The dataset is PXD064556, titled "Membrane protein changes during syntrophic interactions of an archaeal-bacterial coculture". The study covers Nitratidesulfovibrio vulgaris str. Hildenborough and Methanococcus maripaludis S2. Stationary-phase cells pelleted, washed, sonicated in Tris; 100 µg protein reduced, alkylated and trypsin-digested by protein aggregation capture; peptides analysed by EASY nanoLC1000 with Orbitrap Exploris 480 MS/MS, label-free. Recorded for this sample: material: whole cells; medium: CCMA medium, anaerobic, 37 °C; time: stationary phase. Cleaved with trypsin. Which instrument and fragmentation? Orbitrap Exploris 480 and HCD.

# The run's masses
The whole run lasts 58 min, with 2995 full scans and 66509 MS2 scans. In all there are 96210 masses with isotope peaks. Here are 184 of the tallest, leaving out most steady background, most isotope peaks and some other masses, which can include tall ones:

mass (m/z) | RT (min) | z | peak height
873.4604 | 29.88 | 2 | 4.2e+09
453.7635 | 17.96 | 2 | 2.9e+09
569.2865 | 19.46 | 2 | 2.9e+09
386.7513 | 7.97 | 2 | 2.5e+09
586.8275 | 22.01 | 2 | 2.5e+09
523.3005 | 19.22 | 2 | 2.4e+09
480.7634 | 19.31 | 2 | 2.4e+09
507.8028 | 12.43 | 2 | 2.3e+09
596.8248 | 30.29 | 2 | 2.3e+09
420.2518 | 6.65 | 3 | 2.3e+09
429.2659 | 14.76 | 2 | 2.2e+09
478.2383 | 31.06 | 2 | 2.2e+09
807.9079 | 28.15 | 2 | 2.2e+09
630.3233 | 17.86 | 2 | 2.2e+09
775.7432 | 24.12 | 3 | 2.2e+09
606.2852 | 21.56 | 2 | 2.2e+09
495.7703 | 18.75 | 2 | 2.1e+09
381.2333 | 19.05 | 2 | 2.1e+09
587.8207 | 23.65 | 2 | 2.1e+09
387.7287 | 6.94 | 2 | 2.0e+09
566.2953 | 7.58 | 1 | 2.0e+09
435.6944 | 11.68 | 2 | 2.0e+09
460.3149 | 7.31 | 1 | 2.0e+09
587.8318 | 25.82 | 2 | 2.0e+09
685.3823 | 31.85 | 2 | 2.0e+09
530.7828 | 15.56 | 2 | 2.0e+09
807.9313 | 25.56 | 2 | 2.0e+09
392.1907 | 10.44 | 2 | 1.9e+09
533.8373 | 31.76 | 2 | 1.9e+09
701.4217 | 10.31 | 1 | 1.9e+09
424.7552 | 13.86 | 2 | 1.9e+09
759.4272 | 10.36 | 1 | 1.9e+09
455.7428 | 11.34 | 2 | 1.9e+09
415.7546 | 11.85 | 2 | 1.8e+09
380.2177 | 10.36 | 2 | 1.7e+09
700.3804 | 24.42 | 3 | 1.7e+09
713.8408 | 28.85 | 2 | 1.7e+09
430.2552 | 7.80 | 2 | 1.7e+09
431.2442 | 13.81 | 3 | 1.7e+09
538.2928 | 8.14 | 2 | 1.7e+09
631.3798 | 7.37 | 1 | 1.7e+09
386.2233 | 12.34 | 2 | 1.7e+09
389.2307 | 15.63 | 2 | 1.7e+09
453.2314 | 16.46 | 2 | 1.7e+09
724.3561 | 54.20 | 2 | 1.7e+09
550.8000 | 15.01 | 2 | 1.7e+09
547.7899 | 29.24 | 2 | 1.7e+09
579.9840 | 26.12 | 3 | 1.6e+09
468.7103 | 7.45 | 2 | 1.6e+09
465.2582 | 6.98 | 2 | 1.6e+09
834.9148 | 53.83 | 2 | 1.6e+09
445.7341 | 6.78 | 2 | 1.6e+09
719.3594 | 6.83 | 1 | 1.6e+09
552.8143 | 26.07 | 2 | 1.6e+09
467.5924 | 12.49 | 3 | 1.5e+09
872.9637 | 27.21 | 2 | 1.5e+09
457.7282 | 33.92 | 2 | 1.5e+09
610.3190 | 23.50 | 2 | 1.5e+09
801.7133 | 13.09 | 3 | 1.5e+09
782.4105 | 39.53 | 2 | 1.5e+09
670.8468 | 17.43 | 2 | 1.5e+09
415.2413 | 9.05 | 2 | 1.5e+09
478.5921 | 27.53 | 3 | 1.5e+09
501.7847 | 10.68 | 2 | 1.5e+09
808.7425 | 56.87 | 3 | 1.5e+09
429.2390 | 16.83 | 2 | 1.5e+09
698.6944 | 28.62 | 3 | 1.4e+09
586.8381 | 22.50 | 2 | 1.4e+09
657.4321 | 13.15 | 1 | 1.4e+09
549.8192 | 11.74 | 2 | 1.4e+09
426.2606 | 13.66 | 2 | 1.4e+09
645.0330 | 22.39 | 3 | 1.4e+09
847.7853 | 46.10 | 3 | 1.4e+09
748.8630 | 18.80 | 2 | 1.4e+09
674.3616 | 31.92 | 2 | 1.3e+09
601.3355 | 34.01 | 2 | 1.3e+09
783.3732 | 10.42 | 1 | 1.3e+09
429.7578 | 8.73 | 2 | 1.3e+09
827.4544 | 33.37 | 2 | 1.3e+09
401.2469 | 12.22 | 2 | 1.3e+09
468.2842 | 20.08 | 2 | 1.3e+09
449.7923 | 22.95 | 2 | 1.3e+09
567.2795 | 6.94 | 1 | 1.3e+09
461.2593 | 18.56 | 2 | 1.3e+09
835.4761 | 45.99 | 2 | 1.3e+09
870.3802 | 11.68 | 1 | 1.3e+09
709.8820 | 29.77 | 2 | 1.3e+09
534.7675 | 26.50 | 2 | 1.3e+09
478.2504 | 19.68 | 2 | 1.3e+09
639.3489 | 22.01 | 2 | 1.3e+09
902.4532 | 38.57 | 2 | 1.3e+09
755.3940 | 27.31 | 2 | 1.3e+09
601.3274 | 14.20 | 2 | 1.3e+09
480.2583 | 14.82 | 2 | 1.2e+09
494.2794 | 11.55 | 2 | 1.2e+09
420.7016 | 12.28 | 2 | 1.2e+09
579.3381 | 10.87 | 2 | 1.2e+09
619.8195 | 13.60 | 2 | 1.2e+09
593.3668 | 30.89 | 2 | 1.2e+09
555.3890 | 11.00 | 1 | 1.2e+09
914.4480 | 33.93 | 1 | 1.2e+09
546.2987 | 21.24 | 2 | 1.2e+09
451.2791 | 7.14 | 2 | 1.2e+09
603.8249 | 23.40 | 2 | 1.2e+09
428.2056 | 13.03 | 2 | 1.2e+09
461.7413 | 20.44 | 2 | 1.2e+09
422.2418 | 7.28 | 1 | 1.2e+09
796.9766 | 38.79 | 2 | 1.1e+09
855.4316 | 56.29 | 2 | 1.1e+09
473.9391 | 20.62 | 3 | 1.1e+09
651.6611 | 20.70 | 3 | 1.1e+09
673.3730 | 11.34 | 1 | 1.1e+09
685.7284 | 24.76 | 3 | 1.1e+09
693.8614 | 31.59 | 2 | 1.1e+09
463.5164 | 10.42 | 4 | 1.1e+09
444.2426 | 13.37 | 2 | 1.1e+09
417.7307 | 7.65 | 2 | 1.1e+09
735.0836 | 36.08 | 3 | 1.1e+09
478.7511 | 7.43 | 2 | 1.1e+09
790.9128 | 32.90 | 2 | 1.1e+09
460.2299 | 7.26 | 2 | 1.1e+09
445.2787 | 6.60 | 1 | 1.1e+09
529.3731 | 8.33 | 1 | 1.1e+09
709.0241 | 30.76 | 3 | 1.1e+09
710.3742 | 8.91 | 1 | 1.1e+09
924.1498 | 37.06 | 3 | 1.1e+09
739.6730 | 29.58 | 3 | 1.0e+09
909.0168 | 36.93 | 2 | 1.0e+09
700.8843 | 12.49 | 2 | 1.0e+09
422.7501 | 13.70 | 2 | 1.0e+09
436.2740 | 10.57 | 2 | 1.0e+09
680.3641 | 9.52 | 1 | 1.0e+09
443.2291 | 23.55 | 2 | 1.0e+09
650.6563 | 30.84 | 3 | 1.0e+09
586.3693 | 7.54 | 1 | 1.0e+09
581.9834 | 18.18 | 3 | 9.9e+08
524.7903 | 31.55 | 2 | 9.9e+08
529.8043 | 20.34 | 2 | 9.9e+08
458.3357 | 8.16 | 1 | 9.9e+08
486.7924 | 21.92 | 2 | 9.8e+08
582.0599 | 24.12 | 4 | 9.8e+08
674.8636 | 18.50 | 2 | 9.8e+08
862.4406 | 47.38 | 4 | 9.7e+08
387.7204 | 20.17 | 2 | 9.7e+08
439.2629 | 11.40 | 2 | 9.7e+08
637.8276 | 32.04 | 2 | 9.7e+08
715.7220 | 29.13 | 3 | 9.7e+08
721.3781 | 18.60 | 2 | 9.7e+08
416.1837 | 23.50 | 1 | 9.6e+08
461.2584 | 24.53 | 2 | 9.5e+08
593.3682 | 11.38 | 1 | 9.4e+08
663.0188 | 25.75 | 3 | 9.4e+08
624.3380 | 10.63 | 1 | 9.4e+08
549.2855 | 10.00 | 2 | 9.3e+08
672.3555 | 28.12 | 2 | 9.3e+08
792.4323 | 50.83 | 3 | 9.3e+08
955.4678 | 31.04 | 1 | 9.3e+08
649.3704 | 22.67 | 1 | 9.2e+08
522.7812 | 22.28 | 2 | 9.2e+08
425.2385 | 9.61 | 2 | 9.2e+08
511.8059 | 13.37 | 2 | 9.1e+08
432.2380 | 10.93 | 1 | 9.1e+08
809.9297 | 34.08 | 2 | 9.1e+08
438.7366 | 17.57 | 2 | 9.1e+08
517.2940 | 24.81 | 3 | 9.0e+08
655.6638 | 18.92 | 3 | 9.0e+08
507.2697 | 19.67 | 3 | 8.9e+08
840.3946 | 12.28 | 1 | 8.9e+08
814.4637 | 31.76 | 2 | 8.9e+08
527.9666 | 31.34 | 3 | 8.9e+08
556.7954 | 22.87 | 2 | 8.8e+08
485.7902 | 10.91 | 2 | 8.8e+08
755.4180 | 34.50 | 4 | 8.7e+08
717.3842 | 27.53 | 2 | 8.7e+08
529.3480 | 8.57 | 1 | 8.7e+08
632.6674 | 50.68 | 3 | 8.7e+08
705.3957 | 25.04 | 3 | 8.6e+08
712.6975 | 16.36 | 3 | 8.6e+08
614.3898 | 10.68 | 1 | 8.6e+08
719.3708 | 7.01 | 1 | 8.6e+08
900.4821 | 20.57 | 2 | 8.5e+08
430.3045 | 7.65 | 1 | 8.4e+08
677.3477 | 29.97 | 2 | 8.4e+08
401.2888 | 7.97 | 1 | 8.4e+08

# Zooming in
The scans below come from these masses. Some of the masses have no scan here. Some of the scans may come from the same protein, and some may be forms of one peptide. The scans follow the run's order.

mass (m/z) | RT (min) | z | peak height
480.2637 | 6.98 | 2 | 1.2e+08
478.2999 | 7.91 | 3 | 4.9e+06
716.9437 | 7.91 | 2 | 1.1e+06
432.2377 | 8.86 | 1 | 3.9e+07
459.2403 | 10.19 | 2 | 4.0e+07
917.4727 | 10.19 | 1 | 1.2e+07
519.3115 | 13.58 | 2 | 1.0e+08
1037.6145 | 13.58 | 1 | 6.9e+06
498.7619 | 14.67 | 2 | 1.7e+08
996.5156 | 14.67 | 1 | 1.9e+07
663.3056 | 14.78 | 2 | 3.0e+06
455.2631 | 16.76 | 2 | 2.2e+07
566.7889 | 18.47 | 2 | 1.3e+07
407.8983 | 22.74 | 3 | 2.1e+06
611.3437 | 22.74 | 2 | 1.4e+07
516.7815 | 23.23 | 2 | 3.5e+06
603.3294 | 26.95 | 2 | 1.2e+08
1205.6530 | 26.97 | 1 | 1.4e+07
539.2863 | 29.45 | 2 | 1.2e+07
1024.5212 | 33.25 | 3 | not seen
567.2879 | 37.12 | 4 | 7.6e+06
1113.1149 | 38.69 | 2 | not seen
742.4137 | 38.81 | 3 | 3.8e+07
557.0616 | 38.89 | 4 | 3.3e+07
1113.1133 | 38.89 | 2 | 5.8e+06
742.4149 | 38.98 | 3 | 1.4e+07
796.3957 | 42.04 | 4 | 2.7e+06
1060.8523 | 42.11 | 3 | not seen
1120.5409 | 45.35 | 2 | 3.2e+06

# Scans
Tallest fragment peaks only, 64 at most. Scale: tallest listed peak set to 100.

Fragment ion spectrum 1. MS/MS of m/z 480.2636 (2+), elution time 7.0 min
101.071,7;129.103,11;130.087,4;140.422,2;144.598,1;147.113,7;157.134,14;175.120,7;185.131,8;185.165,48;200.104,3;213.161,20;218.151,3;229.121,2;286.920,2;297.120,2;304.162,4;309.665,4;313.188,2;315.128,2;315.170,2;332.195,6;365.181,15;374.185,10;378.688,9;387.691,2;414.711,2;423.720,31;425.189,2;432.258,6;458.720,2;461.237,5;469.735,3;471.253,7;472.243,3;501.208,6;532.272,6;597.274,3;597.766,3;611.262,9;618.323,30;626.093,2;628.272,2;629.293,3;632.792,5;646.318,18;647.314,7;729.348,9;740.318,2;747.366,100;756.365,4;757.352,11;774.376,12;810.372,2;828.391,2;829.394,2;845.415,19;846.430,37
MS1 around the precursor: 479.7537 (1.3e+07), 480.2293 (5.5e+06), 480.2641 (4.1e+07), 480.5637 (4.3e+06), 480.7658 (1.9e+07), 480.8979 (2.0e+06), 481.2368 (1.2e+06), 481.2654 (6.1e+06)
Peptide: IVEGEKER, very high
From: Large ribosomal subunit protein bL19 (rplS, Q72DU4, Nitratidesulfovibrio vulgaris)
Peaks accounted for: y1 = 175.120 | y2 = 304.162 | y3 = 432.258 | y5 = 618.323 | y5^2 = 309.665 | y6 = 747.366 | y6^2 = 374.185 | y7 = 846.430 | y7^2 = 423.720 | b2 = 213.161 | y6-H2O = 729.348 | y6-H2O^2 = 365.181 | a2 = 185.165 | parent-H2O^2 = 471.253 | int. VE = 229.121

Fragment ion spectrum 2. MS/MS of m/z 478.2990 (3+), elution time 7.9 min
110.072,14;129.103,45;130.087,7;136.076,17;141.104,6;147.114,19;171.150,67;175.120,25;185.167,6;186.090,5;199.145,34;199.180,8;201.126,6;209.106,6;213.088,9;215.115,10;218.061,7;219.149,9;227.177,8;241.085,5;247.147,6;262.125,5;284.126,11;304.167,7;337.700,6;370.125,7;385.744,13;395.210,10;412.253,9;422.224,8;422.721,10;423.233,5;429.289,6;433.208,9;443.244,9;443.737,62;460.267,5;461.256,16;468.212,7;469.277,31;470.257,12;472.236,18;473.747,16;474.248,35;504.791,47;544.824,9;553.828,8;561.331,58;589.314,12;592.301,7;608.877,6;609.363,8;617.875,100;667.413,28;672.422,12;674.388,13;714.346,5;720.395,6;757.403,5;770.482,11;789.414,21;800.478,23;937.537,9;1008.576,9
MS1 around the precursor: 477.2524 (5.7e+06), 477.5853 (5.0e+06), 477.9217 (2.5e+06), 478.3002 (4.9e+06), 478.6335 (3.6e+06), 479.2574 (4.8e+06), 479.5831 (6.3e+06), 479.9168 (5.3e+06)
Peptide: VVILAHQSRPGKK, very high
From: Phosphoglycerate kinase (pgk, P62423, Methanococcus maripaludis)
Peaks accounted for: y1 = 147.114 | y4 = 429.289 | y6 = 672.422 | y7 = 800.478 | y8 = 937.537 | y8^2 = 469.277 | y9 = 1008.576 | y9^2 = 504.791 | y10^2 = 561.331 | y11^2 = 617.875 | y11^3 = 412.253 | y12^2 = 667.413 | b2 = 199.145 | y1-H2O = 129.103 | y1-NH3 = 130.087 | y8-H2O^2 = 460.267 | y11-H2O^2 = 608.877 | y11-NH3^2 = 609.363 | a2 = 171.150 | int. IL-CO = 199.180 | int. AH = 209.106 | int. IL = 227.177 | immonium H = 110.072
Probable second peptide in the scan: APDIKEER (2+), giving y1 = 175.120 | b3 = 284.126 | y3 = 433.208 | y5 = 674.388 | y6 = 789.414

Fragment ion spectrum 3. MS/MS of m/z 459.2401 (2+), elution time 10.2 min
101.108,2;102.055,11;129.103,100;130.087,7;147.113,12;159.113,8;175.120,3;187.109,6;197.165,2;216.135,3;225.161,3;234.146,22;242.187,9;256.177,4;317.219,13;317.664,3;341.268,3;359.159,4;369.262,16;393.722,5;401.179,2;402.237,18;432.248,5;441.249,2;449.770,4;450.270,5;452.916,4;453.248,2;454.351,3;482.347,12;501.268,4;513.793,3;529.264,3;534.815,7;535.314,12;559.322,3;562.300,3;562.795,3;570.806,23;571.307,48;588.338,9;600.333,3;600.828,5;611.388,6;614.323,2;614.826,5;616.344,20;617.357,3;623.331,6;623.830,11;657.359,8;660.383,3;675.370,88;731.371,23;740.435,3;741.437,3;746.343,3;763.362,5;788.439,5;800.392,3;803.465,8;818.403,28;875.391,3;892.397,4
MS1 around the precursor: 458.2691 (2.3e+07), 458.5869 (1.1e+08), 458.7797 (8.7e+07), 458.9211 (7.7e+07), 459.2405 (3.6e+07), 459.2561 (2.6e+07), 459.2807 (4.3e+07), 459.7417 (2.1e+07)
Peptide: VSDGVGVER, very high
From: Large ribosomal subunit protein bL19 (rplS, Q72DU4, Nitratidesulfovibrio vulgaris)
Peaks accounted for: y1 = 175.120 | y5 = 559.322 | y6 = 616.344 | y7 = 731.371 | y8 = 818.403 | b2 = 187.109 | b4 = 359.159 | b7 = 614.323 | y8-H2O = 800.392 | a2 = 159.113 | immonium E = 102.055
Probable second peptide in the scan: LKSGVDGLK (2+), giving y1 = 147.113 | b2 = 242.187 | y3 = 317.219 | y4 = 432.248 | y6 = 588.338 | b6 = 600.333 | b7 = 657.359 | y7 = 675.370 | y8 = 803.465

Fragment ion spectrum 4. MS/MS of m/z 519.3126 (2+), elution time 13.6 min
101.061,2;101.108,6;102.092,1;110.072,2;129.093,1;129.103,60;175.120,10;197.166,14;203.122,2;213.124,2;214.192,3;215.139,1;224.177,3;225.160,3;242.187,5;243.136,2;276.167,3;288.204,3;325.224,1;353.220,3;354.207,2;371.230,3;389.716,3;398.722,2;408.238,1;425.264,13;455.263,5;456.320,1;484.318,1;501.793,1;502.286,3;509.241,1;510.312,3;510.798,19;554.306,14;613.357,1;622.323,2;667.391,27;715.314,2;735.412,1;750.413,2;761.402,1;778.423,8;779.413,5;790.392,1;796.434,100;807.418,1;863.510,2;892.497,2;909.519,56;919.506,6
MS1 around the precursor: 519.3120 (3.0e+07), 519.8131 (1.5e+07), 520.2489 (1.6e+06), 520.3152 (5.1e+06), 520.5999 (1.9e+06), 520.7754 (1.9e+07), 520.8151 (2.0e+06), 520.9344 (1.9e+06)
Peptide: KIELEHLR, very high
From: Large ribosomal subunit protein bL19 (rplS, Q72DU4, Nitratidesulfovibrio vulgaris)
Peaks accounted for: y1 = 175.120 | y2 = 288.204 | y3 = 425.264 | y4 = 554.306 | y5 = 667.391 | y6 = 796.434 | y6^2 = 398.722 | y7 = 909.519 | y7^2 = 455.263 | b2 = 242.187 | b3 = 371.230 | b4 = 484.318 | b5 = 613.357 | b6 = 750.413 | b7 = 863.510 | y3-NH3 = 408.238 | y6-H2O = 778.423 | y6-NH3 = 779.413 | y6-H2O^2 = 389.716 | y7-NH3 = 892.497 | b2-H2O = 224.177 | b2-NH3 = 225.160 | b3-H2O = 353.220 | b3-NH3 = 354.207 | a1 = 101.108 | a2 = 214.192 | a4 = 456.320 | parent-NH3^2 = 510.798 | int. IE-CO = 215.139 | int. IE = 243.136 | int. ELEH = 509.241 | immonium H = 110.072

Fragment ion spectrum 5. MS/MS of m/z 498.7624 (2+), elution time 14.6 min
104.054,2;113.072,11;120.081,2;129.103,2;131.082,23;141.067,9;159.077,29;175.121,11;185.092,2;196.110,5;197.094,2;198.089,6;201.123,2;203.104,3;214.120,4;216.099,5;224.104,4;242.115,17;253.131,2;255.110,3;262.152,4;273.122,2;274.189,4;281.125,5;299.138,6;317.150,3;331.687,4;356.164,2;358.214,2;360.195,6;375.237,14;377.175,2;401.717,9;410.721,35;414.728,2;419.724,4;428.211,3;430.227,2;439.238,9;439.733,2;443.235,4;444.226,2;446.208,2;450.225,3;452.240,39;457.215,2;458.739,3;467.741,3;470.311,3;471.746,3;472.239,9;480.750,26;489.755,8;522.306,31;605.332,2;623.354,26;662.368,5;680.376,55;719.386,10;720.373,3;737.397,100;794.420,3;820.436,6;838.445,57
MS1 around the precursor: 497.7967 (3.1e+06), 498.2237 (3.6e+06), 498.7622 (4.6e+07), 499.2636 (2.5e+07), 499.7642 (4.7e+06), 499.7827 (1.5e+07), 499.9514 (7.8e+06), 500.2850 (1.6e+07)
Peptide: GTTGGTFTVR, very high
From: Large ribosomal subunit protein bL19 (rplS, Q72DU4, Nitratidesulfovibrio vulgaris)
Peaks accounted for: y1 = 175.121 | y2 = 274.189 | y3 = 375.237 | y4 = 522.306 | y5 = 623.354 | y6 = 680.376 | y7 = 737.397 | y8 = 838.445 | y8^2 = 419.724 | b2 = 159.077 | b4 = 317.150 | y3-NH3 = 358.214 | y6-H2O = 662.368 | y6-H2O^2 = 331.687 | y7-H2O = 719.386 | y7-NH3 = 720.373 | y7-H2O^2 = 360.195 | y8-H2O = 820.436 | y8-H2O^2 = 410.721 | b2-H2O = 141.067 | b3-H2O = 242.115 | b4-H2O = 299.138 | a2 = 131.082 | parent-H2O^2 = 489.755 | int. TT-H2O = 185.092 | int. TGG-H2O = 198.089 | int. TV = 201.123 | int. TT = 203.104 | int. TGG = 216.099 | immonium F = 120.081

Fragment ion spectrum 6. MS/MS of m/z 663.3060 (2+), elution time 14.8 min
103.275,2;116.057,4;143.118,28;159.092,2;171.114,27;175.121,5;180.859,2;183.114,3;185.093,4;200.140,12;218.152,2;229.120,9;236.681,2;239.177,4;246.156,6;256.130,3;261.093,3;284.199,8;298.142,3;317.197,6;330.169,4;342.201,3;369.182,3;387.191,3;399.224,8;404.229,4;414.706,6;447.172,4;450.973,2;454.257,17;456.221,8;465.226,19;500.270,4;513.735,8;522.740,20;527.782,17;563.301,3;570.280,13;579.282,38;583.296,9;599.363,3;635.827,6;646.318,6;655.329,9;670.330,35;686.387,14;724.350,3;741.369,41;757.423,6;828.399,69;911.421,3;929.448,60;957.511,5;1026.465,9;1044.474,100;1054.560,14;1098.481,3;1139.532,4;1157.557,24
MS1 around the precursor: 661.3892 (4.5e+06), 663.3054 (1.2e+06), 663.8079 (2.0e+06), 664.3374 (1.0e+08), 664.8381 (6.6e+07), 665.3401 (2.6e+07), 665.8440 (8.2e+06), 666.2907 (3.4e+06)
Peptide: not identified

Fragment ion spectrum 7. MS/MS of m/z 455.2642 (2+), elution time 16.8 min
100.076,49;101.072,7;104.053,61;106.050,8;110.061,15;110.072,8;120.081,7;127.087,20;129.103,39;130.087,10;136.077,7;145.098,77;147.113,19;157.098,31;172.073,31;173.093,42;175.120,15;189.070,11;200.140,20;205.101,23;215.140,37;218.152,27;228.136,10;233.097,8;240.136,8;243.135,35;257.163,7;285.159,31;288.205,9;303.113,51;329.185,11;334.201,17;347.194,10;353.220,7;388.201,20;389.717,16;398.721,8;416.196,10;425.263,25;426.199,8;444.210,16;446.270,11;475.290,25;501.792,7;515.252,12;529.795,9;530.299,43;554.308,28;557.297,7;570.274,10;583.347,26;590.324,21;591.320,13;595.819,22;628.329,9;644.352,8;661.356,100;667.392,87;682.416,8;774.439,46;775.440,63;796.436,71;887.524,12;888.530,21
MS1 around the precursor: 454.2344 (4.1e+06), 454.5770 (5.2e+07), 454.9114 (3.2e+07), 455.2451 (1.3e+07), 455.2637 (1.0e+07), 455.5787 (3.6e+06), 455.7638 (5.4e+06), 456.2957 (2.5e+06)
Compared with scan 4, this peptide measures about 128.10 Da lighter. Recurring here: that scan's y1, y2, y3, y4, y5, y6 and y6^2. Shifted by that mass: scan 4's b3 to 243.135 (b2 here).
Peptide: IELEHLR, high
From: Large ribosomal subunit protein bL19 (rplS, Q72DU4, Nitratidesulfovibrio vulgaris)
Peaks accounted for: y1 = 175.120 | y2 = 288.205 | y3 = 425.263 | y4 = 554.308 | y5 = 667.392 | y5^2 = 334.201 | y6 = 796.436 | y6^2 = 398.721 | b2 = 243.135 | y6-H2O^2 = 389.717 | a2 = 215.140 | immonium H = 110.072
Probable second peptide in the scan: ATMGNLIADKEAK (3+), giving y1 = 147.113 | b2 = 173.093 | y2 = 218.152 | y3 = 347.194 | y4 = 475.290 | y6 = 661.356 | y7 = 774.439 | y8 = 887.524

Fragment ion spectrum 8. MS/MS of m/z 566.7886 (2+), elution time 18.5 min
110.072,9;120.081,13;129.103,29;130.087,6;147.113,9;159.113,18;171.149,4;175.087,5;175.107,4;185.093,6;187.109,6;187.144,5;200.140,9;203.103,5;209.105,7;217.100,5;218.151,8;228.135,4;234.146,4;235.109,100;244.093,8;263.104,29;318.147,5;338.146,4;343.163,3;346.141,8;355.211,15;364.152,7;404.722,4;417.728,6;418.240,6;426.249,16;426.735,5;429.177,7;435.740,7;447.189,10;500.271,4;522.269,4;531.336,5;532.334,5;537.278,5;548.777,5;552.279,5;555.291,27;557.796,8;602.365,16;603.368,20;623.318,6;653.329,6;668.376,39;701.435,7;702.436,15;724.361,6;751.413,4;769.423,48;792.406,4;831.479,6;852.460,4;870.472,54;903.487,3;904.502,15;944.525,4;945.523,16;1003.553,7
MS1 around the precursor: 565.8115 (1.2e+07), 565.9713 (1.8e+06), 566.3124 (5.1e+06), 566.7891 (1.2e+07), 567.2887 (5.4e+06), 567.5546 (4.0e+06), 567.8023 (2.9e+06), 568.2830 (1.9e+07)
Peptide: DFTTLEAHAK, very high
From: Phosphoglycerate kinase (pgk, P62423, Methanococcus maripaludis)
Peaks accounted for: y1 = 147.113 | y2 = 218.151 | y3 = 355.211 | y4 = 426.249 | y5 = 555.291 | y6 = 668.376 | y7 = 769.423 | y8 = 870.472 | y8^2 = 435.740 | b2 = 263.104 | b3 = 364.152 | y1-H2O = 129.103 | y1-NH3 = 130.087 | y2-H2O = 200.140 | y5-H2O = 537.278 | y7-H2O = 751.413 | y8-H2O = 852.460 | y8-H2O^2 = 426.735 | y9-H2O^2 = 500.271 | b3-H2O = 346.141 | b4-H2O = 447.189 | a2 = 235.109 | int. TT-CO = 175.107 | int. TT-H2O = 185.093 | int. TT = 203.103 | int. AH = 209.105 | int. EAH = 338.146 | immonium H = 110.072 | immonium F = 120.081
Probable second peptide in the scan: SVNEVALATAR (2+), giving b2 = 187.109 | y4 = 418.240 | y6 = 602.365 | y7 = 701.435 | y9 = 944.525

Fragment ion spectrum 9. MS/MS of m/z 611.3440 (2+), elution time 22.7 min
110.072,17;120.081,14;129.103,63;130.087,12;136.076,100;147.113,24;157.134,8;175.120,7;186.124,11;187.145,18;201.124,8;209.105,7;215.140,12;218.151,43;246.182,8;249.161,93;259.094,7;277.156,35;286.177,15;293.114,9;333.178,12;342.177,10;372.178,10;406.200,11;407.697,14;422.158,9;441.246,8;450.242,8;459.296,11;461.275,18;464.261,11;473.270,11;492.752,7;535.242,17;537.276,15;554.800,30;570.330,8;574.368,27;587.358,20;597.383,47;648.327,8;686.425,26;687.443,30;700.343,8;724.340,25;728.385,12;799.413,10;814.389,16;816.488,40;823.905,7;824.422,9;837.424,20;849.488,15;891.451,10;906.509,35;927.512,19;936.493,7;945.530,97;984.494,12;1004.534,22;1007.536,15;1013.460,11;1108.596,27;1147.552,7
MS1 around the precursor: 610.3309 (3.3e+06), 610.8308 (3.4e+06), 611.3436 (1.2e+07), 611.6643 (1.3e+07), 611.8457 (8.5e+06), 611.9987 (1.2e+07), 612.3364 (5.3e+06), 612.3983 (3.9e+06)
Peptide: LYEEILKDAK, very high
From: Phosphoglycerate kinase (pgk, P62423, Methanococcus maripaludis)
Peaks accounted for: y1 = 147.113 | y2 = 218.151 | y3 = 333.178 | y4 = 461.275 | y6 = 687.443 | y7 = 816.488 | y8 = 945.530 | y8^2 = 473.270 | y9 = 1108.596 | y9^2 = 554.800 | b2 = 277.156 | b3 = 406.200 | b4 = 535.242 | b5 = 648.327 | b8 = 1004.534 | y1-H2O = 129.103 | y1-NH3 = 130.087 | y2-NH3 = 201.124 | y8-H2O = 927.512 | y8-H2O^2 = 464.261 | a2 = 249.161 | int. EE = 259.094 | int. YE = 293.114 | int. EEI = 372.178 | int. YEE = 422.158 | immonium Y = 136.076
Probable second peptide in the scan: GKVDHYNLGYVQNVVK (3+), giving b2 = 186.124 | y2 = 246.182 | y4 = 459.296 | b5 = 537.276 | y5 = 587.358 | y6 = 686.425 | b6 = 700.343 | b7 = 814.389 | y7 = 849.488 | y8 = 906.509 | b9 = 984.494 | b10 = 1147.552

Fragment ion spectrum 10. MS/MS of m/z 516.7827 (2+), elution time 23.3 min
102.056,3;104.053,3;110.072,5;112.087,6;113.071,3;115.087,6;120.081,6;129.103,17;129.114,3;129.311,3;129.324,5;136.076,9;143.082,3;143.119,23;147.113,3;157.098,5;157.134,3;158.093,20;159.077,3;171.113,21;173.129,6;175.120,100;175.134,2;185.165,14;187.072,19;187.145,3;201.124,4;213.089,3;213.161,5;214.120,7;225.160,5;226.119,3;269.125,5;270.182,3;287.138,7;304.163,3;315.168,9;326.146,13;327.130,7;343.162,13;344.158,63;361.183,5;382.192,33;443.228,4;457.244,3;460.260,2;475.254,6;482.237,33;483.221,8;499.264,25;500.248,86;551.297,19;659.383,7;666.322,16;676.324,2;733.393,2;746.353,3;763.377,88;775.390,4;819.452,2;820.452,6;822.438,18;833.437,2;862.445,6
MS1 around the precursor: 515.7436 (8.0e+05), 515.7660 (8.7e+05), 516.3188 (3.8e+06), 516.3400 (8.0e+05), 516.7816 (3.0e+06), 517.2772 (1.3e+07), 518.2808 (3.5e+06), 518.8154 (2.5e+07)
Peptide: GLVPDNVYR, high
From: Phosphopantetheine adenylyltransferase (coaD, Q72BV2, Nitratidesulfovibrio vulgaris)
Peaks accounted for: y1 = 175.120 | y4 = 551.297 | y5 = 666.322 | y6 = 763.377 | y6^2 = 382.192 | y7 = 862.445 | b2 = 171.113 | b3 = 270.182 | y1-NH3 = 158.093 | y6-NH3 = 746.353 | a2 = 143.119 | int. LV-CO = 185.165 | int. PD = 213.089 | int. LV = 213.161 | int. NV = 214.120 | int. PDN = 327.130 | immonium R-NH3 = 112.087 | immonium R = 129.114 | immonium Y = 136.076

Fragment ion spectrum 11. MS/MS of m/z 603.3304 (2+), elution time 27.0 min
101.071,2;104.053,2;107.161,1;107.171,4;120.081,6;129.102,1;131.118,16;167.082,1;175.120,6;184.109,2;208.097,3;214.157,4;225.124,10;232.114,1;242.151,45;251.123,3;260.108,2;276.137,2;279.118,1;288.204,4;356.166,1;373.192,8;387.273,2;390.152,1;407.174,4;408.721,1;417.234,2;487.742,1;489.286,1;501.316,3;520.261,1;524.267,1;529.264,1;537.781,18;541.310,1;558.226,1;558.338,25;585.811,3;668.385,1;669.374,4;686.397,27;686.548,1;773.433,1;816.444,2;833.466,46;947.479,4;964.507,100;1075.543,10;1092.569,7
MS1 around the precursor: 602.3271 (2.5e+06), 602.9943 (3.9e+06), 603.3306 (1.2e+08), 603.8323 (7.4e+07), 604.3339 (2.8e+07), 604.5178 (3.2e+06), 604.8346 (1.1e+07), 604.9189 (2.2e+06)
Peptide: IQMFQGNVIR, very high
From: Large ribosomal subunit protein bL19 (rplS, Q72DU4, Nitratidesulfovibrio vulgaris)
Peaks accounted for: y1 = 175.120 | y2 = 288.204 | y3 = 387.273 | y4 = 501.316 | y5 = 558.338 | y6 = 686.397 | y7 = 833.466 | y7^2 = 417.234 | y8 = 964.507 | y9 = 1092.569 | b2 = 242.151 | b3 = 373.192 | b4 = 520.261 | y5-NH3 = 541.310 | y6-NH3 = 669.374 | y7-NH3 = 816.444 | y7-NH3^2 = 408.721 | y8-NH3 = 947.479 | y9-NH3 = 1075.543 | b2-NH3 = 225.124 | b3-NH3 = 356.166 | a2 = 214.157 | int. QM-CO = 232.114 | int. MF-CO = 251.123 | int. QM = 260.108 | int. FQ = 276.137 | int. MF = 279.118 | int. QMF = 407.174 | immonium Q = 101.071 | immonium M = 104.053 | immonium F = 120.081

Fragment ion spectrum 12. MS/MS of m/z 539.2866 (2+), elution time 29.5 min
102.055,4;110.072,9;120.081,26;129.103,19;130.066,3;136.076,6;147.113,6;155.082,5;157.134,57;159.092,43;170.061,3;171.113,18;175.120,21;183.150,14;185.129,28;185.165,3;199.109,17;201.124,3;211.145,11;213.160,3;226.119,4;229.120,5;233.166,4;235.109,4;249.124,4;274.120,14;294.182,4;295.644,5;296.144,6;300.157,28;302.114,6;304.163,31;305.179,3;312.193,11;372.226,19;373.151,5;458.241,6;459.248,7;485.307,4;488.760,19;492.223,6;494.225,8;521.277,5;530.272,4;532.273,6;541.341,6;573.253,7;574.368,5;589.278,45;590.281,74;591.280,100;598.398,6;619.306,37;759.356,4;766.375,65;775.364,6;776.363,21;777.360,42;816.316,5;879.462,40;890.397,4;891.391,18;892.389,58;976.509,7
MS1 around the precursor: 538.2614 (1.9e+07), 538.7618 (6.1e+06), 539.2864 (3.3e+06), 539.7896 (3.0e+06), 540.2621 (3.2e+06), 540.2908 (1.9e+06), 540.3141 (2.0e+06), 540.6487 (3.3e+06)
Peptide: TPLFSLDER, very high
From: Phosphopantetheine adenylyltransferase (coaD, Q72BV2, Nitratidesulfovibrio vulgaris)
Peaks accounted for: y1 = 175.120 | y2 = 304.163 | y4 = 532.273 | y5 = 619.306 | y6 = 766.375 | y7 = 879.462 | y8 = 976.509 | y8^2 = 488.760 | b2 = 199.109 | b3 = 312.193 | b3-H2O = 294.182 | a2 = 171.113 | immonium E = 102.055 | immonium F = 120.081
Probable second peptide in the scan: ALDWPGMER (2+), giving b2 = 185.129 | b3 = 300.157 | y4 = 492.223 | y5 = 589.278 | y6 = 775.364

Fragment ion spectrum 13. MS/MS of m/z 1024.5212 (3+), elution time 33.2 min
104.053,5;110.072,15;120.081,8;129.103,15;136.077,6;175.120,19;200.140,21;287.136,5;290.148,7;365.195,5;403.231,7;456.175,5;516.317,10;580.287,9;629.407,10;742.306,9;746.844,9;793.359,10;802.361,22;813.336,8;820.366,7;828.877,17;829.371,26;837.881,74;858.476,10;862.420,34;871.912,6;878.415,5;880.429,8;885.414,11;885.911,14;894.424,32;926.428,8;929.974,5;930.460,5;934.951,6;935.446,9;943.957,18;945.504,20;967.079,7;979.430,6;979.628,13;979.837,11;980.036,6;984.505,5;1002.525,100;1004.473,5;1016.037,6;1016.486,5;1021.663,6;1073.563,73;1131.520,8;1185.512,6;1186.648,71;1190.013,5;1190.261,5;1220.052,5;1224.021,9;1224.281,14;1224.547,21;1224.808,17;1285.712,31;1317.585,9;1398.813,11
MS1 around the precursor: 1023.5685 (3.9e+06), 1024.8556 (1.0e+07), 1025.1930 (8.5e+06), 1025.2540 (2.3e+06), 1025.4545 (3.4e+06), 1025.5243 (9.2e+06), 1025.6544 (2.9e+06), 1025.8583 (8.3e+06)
Peptide: unassigned

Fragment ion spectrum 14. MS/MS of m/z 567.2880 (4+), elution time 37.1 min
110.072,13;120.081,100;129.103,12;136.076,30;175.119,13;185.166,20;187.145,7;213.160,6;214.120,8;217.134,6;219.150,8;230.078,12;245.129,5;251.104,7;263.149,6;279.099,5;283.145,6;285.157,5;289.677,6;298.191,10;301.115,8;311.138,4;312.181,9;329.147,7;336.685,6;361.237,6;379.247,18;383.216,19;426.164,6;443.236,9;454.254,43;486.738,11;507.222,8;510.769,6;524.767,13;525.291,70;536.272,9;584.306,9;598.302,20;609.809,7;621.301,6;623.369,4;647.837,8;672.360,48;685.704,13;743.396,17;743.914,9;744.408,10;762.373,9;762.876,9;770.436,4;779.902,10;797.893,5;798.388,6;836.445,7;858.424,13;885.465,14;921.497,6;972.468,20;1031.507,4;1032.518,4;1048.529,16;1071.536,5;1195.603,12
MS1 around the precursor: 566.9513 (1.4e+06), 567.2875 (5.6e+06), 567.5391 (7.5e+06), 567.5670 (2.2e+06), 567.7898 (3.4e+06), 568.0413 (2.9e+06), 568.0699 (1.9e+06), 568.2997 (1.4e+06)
Peptide: KLHPFFDYFVNDAFAAAHR, very high
From: Phosphoglycerate kinase (pgk, P62423, Methanococcus maripaludis)
Peaks accounted for: y1 = 175.119 | y2 = 312.181 | y3 = 383.216 | y4 = 454.254 | y5 = 525.291 | y5^2 = 263.149 | y6 = 672.360 | y6^2 = 336.685 | y7 = 743.396 | y8 = 858.424 | y9 = 972.468 | y9^2 = 486.738 | y10 = 1071.536 | y10^2 = 536.272 | y11^2 = 609.809 | b3 = 379.247 | b5 = 623.369 | b6 = 770.436 | b7 = 885.465 | b7^2 = 443.236 | b8 = 1048.529 | b8^2 = 524.767 | b9 = 1195.603 | b9^2 = 598.302 | b10^2 = 647.837 | b12^2 = 762.373 | b13^2 = 797.893 | b3-H2O = 361.237 | b8-NH3 = 1031.507 | int. VN = 214.120 | int. PF-CO = 217.134 | int. ND = 230.078 | int. PF = 245.129 | int. DY-CO = 251.104 | int. DY = 279.099 | int. YF-CO = 283.145 | int. NDA = 301.115 | int. YF = 311.138 | int. VND = 329.147 | int. FDY = 426.164 | int. PFFD = 507.222 | immonium H = 110.072 | immonium F = 120.081 | immonium Y = 136.076 | b12^2 M+1 = 762.876 | b13^2 M+1 = 798.388 | b8-NH3 M+1 = 1032.518

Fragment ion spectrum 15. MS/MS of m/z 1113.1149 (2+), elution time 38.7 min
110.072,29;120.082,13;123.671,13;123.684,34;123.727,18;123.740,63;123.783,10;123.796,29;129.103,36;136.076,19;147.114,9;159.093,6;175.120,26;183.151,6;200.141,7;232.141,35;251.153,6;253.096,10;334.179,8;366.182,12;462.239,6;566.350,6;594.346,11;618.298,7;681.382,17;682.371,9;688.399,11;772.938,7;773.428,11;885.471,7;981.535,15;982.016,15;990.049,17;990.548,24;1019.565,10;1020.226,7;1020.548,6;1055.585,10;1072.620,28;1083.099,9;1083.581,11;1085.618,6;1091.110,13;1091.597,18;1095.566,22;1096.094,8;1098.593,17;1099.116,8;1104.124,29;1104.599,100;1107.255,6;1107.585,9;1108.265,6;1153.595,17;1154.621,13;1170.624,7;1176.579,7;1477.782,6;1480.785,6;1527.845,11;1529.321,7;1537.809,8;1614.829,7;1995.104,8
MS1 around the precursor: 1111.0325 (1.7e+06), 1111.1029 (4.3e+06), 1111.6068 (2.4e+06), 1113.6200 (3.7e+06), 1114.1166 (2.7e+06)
Peptide: VFPLHSPFIDRVELITEGR, high
From: Large ribosomal subunit protein bL19 (rplS, Q72DU4, Nitratidesulfovibrio vulgaris)
Peaks accounted for: y1 = 175.120 | y2 = 232.141 | y4 = 462.239 | y6 = 688.399 | y9 = 1072.620 | y13^2 = 772.938 | y17^2 = 990.049 | b5 = 594.346 | b6 = 681.382 | b10 = 1153.595 | b13 = 1537.809 | y9-NH3 = 1055.585 | y10-NH3 = 1170.624 | y13-NH3 = 1527.845 | y14-NH3 = 1614.829 | y17-NH3^2 = 981.535 | b9-H2O = 1020.548 | a5 = 566.350 | parent-H2O^2 = 1104.124 | parent-NH3^2 = 1104.599 | int. LH = 251.153 | immonium H = 110.072 | immonium F = 120.082 | y17^2 M+1 = 990.548

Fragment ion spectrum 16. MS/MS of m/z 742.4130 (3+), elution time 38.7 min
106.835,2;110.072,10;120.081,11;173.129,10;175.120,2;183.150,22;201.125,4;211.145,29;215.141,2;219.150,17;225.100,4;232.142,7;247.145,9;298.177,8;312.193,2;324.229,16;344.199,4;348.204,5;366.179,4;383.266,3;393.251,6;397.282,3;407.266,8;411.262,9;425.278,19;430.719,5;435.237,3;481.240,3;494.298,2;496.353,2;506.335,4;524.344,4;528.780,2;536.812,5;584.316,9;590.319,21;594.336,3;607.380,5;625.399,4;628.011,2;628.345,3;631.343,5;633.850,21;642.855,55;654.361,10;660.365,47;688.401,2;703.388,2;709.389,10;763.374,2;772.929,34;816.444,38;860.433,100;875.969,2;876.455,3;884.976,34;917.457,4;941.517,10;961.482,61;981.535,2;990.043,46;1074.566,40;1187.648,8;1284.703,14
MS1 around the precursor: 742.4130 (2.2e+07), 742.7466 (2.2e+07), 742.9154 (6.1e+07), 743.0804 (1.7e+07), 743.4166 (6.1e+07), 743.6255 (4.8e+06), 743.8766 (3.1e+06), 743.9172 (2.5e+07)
The same neutral mass as scan 15, at another charge and at about the same time. Shared peaks include scan 15's y1, y2, y6, y13^2 and y17^2.
Peptide: VFPLHSPFIDRVELITEGR, very high
From: Large ribosomal subunit protein bL19 (rplS, Q72DU4, Nitratidesulfovibrio vulgaris)
Peaks accounted for: y1 = 175.120 | y2 = 232.142 | y6 = 688.401 | y9^2 = 536.812 | y10 = 1187.648 | y13^2 = 772.929 | y14^2 = 816.444 | y15^2 = 884.976 | y16^2 = 941.517 | y16^3 = 628.011 | y17^2 = 990.043 | y17^3 = 660.365 | y18^3 = 709.389 | b2 = 247.145 | b3 = 344.199 | y15-H2O^2 = 875.969 | y15-NH3^2 = 876.455 | y17-NH3^2 = 981.535 | a2 = 219.150 | int. PLH = 348.204 | int. PLHS = 435.237 | immonium H = 110.072 | immonium F = 120.081 | y16^3 M+1 = 628.345
Probable second peptide in the scan: SLPLLTPMSEIAGR (2+), giving b2 = 201.125 | b3 = 298.177 | b4 = 411.262 | b5 = 524.344 | b6 = 625.399 | y8 = 860.433 | y9 = 961.482 | y10 = 1074.566 | y12 = 1284.703

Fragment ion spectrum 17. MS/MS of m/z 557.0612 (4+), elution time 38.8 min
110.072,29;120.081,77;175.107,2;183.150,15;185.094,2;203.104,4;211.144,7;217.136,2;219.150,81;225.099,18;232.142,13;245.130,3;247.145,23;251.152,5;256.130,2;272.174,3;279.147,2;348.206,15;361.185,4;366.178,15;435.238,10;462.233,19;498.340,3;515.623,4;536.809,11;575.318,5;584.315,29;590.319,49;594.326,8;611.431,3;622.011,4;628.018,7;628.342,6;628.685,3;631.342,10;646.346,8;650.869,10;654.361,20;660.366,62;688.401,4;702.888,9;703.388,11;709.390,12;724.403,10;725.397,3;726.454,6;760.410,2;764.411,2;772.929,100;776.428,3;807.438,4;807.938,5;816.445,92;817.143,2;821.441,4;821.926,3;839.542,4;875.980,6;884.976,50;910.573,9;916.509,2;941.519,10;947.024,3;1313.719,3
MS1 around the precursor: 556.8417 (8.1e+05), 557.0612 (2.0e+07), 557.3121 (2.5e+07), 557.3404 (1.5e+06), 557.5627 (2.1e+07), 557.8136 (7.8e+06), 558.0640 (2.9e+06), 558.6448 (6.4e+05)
Same neutral mass as scan 15, at another charge and at about the same time. Recurring here: that scan's y2, y4, y6 and y13^2.
Peptide: VFPLHSPFIDRVELITEGR, very high
From: Large ribosomal subunit protein bL19 (rplS, Q72DU4, Nitratidesulfovibrio vulgaris)
Peaks accounted for: y2 = 232.142 | y3 = 361.185 | y4 = 462.233 | y5 = 575.318 | y6 = 688.401 | y8 = 916.509 | y9^2 = 536.809 | y10^2 = 594.326 | y11^2 = 650.869 | y12^2 = 724.403 | y13^2 = 772.929 | y13^3 = 515.623 | y14^2 = 816.445 | y15^2 = 884.976 | y15^3 = 590.319 | y16^2 = 941.519 | y16^3 = 628.018 | y17^3 = 660.366 | y18^3 = 709.390 | b2 = 247.145 | y13-NH3^2 = 764.411 | y14-H2O^2 = 807.438 | y14-NH3^2 = 807.938 | a2 = 219.150 | int. PL-CO = 183.150 | int. SP = 185.094 | int. PL = 211.144 | int. FP-CO = 217.136 | int. HS = 225.099 | int. FP = 245.130 | int. LH = 251.152 | int. PLH = 348.206 | int. PLHS = 435.238 | immonium H = 110.072 | immonium F = 120.081

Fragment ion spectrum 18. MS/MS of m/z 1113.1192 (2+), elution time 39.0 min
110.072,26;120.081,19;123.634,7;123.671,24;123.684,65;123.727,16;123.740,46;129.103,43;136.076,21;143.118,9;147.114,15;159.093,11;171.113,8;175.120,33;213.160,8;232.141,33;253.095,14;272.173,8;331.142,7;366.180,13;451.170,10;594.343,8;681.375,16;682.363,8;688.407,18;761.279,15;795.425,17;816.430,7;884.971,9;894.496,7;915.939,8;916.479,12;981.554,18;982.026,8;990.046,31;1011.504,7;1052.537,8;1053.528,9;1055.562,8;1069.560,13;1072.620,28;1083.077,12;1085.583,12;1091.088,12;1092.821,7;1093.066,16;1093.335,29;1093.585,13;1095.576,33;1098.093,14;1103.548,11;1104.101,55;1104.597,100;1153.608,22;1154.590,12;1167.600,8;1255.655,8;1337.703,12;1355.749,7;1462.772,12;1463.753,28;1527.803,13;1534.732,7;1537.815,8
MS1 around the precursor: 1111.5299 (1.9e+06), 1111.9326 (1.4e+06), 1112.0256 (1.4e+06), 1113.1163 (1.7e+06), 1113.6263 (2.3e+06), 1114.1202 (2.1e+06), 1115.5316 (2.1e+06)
Same neutral mass as scan 16, in a different charge state and at about the same time. The peaks in common include that scan's y1, y2, y6, y14^2, y15^2 and y17^2.
Peptide: VFPLHSPFIDRVELITEGR, high
From: Large ribosomal subunit protein bL19 (rplS, Q72DU4, Nitratidesulfovibrio vulgaris)
Peaks accounted for: y1 = 175.120 | y2 = 232.141 | y6 = 688.407 | y9 = 1072.620 | y14^2 = 816.430 | y15^2 = 884.971 | y17^2 = 990.046 | b5 = 594.343 | b6 = 681.375 | b10 = 1153.608 | b13 = 1537.815 | y13-NH3 = 1527.803 | parent-H2O^2 = 1104.101 | parent-NH3^2 = 1104.597 | immonium H = 110.072 | immonium F = 120.081

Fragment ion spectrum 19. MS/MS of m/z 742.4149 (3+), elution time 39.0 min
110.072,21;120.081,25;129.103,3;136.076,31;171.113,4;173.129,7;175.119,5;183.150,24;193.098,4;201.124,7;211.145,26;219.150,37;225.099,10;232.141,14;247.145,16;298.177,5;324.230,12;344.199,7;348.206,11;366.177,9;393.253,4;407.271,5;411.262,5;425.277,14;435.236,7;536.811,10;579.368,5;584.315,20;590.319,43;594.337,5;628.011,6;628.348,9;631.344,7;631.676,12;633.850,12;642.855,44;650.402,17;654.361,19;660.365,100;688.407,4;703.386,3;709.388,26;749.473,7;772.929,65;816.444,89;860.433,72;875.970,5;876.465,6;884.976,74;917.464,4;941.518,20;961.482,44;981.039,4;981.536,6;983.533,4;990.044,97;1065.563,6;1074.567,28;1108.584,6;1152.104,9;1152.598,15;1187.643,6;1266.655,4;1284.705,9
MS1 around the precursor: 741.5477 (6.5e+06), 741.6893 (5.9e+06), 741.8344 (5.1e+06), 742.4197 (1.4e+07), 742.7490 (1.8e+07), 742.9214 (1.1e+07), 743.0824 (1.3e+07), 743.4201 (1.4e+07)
Same neutral mass as scan 18, at another charge and at about the same time. Shared peaks include that scan's b5, y1, y2, y6, y14^2, y15^2 and y17^2.
Peptide: VFPLHSPFIDRVELITEGR, very high
From: Large ribosomal subunit protein bL19 (rplS, Q72DU4, Nitratidesulfovibrio vulgaris)
Peaks accounted for: y1 = 175.119 | y2 = 232.141 | y6 = 688.407 | y9^2 = 536.811 | y10 = 1187.643 | y13^2 = 772.929 | y14^2 = 816.444 | y15^2 = 884.976 | y16^2 = 941.518 | y16^3 = 628.011 | y17^2 = 990.044 | y17^3 = 660.365 | y18^3 = 709.388 | b2 = 247.145 | b3 = 344.199 | b5 = 594.337 | y15-H2O^2 = 875.970 | y15-NH3^2 = 876.465 | y17-H2O^2 = 981.039 | y17-NH3^2 = 981.536 | a2 = 219.150 | int. PL-CO = 183.150 | int. PL = 211.145 | int. HS = 225.099 | int. PLH = 348.206 | int. PLHS = 435.236 | immonium H = 110.072 | immonium F = 120.081 | y16^3 M+1 = 628.348
Probable second peptide in the scan: SLPLLTPMSEIAGR (2+), giving b2 = 201.124 | b3 = 298.177 | b4 = 411.262 | y8 = 860.433 | y9 = 961.482 | y10 = 1074.567 | y12 = 1284.705

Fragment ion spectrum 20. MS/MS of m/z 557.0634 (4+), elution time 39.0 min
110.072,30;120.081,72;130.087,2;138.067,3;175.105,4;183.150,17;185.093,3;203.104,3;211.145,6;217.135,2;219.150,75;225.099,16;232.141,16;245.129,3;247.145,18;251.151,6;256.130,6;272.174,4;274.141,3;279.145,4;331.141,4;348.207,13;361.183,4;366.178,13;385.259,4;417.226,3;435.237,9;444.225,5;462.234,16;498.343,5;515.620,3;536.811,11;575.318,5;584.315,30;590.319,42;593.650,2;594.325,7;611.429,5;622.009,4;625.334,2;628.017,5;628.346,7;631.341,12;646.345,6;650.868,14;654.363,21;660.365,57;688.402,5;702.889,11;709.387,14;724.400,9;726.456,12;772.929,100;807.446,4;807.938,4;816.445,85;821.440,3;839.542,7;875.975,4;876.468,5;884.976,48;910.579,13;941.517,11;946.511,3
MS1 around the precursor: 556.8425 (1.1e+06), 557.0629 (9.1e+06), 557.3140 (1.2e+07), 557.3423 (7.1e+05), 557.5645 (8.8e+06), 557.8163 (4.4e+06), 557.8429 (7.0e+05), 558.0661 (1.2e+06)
The same neutral mass as scan 18, in a different charge state and at about the same time. Recurring here: scan 18's y2, y6, y14^2 and y15^2.
Peptide: VFPLHSPFIDRVELITEGR, very high
From: Large ribosomal subunit protein bL19 (rplS, Q72DU4, Nitratidesulfovibrio vulgaris)
Peaks accounted for: y2 = 232.141 | y3 = 361.183 | y4 = 462.234 | y5 = 575.318 | y6 = 688.402 | y9^2 = 536.811 | y10^2 = 594.325 | y11^2 = 650.868 | y12^2 = 724.400 | y13^2 = 772.929 | y13^3 = 515.620 | y14^2 = 816.445 | y15^2 = 884.976 | y15^3 = 590.319 | y16^2 = 941.517 | y16^3 = 628.017 | y17^3 = 660.365 | y18^3 = 709.387 | b2 = 247.145 | y4-H2O = 444.225 | y14-H2O^2 = 807.446 | y14-NH3^2 = 807.938 | y15-H2O^2 = 875.975 | y15-NH3^2 = 876.468 | a2 = 219.150 | int. PL-CO = 183.150 | int. SP = 185.093 | int. PL = 211.145 | int. FP-CO = 217.135 | int. HS = 225.099 | int. FP = 245.129 | int. LH = 251.151 | int. PLH = 348.207 | int. PLHS = 435.237 | immonium H = 110.072 | immonium F = 120.081 | y16^3 M+1 = 628.346

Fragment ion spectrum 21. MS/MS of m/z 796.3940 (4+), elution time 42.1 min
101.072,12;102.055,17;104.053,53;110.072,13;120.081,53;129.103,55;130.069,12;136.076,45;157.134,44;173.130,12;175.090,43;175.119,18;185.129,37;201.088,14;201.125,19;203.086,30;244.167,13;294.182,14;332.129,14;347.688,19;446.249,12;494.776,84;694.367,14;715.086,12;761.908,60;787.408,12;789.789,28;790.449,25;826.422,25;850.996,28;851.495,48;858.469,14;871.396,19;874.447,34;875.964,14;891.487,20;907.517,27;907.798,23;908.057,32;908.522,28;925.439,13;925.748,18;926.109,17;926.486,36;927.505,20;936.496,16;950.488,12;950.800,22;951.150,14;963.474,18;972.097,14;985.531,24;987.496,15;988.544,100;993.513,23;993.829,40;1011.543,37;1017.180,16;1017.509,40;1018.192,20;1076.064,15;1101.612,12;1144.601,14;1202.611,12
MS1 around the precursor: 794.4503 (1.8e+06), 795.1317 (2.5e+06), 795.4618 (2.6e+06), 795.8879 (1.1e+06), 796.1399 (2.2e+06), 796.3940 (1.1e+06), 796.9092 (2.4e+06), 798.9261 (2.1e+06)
Peptide: MAEEVFADHEGITVEPFSGLLVDYAERR with an M+2 precursor, high
From: Phosphopantetheine adenylyltransferase (coaD, Q72BV2, Nitratidesulfovibrio vulgaris)
Peaks accounted for: y1 = 175.119 | y5 = 694.367 | y5^2 = 347.688 | y13^2 = 761.908 | y14^2 = 826.422 | y15^2 = 875.964 | y16^2 = 926.486 | y18^2 = 1011.543 | y19^2 = 1076.064 | y20^2 = 1144.601 | y23^3 = 874.447 | y25^3 = 950.488 | y27^3 = 1017.180 | b2 = 203.086 | b3 = 332.129 | a2 = 175.090 | immonium E = 102.055 | immonium M = 104.053 | immonium H = 110.072 | immonium F = 120.081 | immonium Y = 136.076 | y27^3 M+1 = 1017.509

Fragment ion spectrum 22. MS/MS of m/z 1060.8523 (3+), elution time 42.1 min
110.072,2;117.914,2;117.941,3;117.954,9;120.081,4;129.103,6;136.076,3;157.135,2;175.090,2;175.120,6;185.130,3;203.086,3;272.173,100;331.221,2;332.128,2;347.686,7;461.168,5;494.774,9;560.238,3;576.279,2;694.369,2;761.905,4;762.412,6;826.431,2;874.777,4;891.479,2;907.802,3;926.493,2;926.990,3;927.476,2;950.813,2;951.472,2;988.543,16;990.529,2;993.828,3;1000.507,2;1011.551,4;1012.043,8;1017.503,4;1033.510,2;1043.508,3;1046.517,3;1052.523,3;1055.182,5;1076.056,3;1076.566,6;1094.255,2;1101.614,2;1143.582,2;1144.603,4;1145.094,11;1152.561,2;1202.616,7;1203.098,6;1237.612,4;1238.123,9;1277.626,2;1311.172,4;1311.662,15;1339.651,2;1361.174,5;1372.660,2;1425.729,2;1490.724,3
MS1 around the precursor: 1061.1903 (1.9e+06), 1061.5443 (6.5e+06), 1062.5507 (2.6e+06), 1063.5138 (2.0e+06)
Peptide: MAEEVFADHEGITVEPFSGLLVDYAERR, very high
From: Phosphopantetheine adenylyltransferase (coaD, Q72BV2, Nitratidesulfovibrio vulgaris)
Peaks accounted for: y1 = 175.120 | y2 = 331.221 | y5 = 694.369 | y5^2 = 347.686 | y12 = 1425.729 | y13^2 = 761.905 | y14^2 = 826.431 | y16^2 = 926.493 | y18^2 = 1011.551 | y19^2 = 1076.056 | y20^2 = 1144.603 | y22^2 = 1237.612 | y23^2 = 1311.172 | b2 = 203.086 | b3 = 332.128 | b4 = 461.168 | b5 = 560.238 | a2 = 175.090 | parent-NH3^3 = 1055.182 | immonium H = 110.072 | immonium F = 120.081 | immonium Y = 136.076 | y13^2 M+1 = 762.412 | y16^2 M+1 = 926.990 | y19^2 M+1 = 1076.566 | y22^2 M+1 = 1238.123

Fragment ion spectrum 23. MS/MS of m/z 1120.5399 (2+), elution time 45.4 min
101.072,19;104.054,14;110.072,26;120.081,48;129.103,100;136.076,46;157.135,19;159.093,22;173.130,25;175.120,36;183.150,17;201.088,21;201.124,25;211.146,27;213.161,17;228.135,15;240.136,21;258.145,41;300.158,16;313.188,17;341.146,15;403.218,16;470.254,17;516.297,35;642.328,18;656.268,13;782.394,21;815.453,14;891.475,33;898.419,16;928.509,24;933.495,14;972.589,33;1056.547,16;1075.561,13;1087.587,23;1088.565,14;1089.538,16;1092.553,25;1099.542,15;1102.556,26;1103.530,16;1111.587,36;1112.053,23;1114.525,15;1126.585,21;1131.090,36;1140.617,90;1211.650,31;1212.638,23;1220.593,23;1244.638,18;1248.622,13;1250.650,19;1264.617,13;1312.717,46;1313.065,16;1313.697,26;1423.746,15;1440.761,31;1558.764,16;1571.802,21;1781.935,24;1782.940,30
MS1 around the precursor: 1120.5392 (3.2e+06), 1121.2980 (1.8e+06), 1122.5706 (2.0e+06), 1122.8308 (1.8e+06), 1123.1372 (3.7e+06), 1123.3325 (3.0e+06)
Peptide: not identified

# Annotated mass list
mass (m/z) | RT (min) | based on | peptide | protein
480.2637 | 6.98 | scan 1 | IVEGEKER | rplS
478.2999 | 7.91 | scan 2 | VVILAHQSRPGKK | pgk
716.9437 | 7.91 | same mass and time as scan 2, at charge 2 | VVILAHQSRPGKK | pgk
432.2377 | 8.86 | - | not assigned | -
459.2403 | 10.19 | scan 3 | VSDGVGVER | rplS
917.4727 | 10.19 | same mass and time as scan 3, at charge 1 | VSDGVGVER | rplS
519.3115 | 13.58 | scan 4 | KIELEHLR | rplS
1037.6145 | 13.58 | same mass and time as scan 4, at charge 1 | KIELEHLR | rplS
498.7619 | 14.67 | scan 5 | GTTGGTFTVR | rplS
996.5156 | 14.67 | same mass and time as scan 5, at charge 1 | GTTGGTFTVR | rplS
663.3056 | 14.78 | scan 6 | not assigned | -
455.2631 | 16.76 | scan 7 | IELEHLR | rplS
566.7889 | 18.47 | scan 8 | DFTTLEAHAK | pgk
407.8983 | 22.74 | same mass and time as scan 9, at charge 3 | LYEEILKDAK | pgk
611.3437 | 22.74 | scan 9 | LYEEILKDAK | pgk
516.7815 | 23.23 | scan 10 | GLVPDNVYR | coaD
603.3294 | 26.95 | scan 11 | IQMFQGNVIR | rplS
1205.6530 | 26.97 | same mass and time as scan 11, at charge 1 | IQMFQGNVIR | rplS
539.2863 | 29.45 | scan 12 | TPLFSLDER | coaD
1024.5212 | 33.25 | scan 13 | not assigned | -
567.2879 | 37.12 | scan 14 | KLHPFFDYFVNDAFAAAHR | pgk
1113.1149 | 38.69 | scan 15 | VFPLHSPFIDRVELITEGR | rplS
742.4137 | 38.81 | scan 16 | VFPLHSPFIDRVELITEGR | rplS
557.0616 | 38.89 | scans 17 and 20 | VFPLHSPFIDRVELITEGR | rplS
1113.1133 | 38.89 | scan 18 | VFPLHSPFIDRVELITEGR | rplS
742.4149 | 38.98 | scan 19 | VFPLHSPFIDRVELITEGR | rplS
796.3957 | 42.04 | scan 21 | MAEEVFADHEGITVEPFSGLLVDYAERR with an M+2 precursor | coaD
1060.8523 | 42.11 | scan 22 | MAEEVFADHEGITVEPFSGLLVDYAERR | coaD
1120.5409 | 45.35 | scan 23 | not assigned | -

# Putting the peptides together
- Scans 1, 3, 4, 5, 7, 11, 15, 16, 17, 18, 19 and 20: 7 peptides of Large ribosomal subunit protein bL19 (rplS, Q72DU4, Nitratidesulfovibrio vulgaris). These scans cover residues 6-13, 31-48, 52-61 and 63-90 of its 115 residues.
- Scans 2, 8, 9 and 14: 4 peptides of Phosphoglycerate kinase (pgk, P62423, Methanococcus maripaludis). These scans cover residues 55-77, 146-164 and 317-326 of its 414 residues.
- Scans 10, 12, 21 and 22: 3 peptides of Phosphopantetheine adenylyltransferase (coaD, Q72BV2, Nitratidesulfovibrio vulgaris). These scans cover residues 47-55, 58-85 and 148-156 of its 186 residues.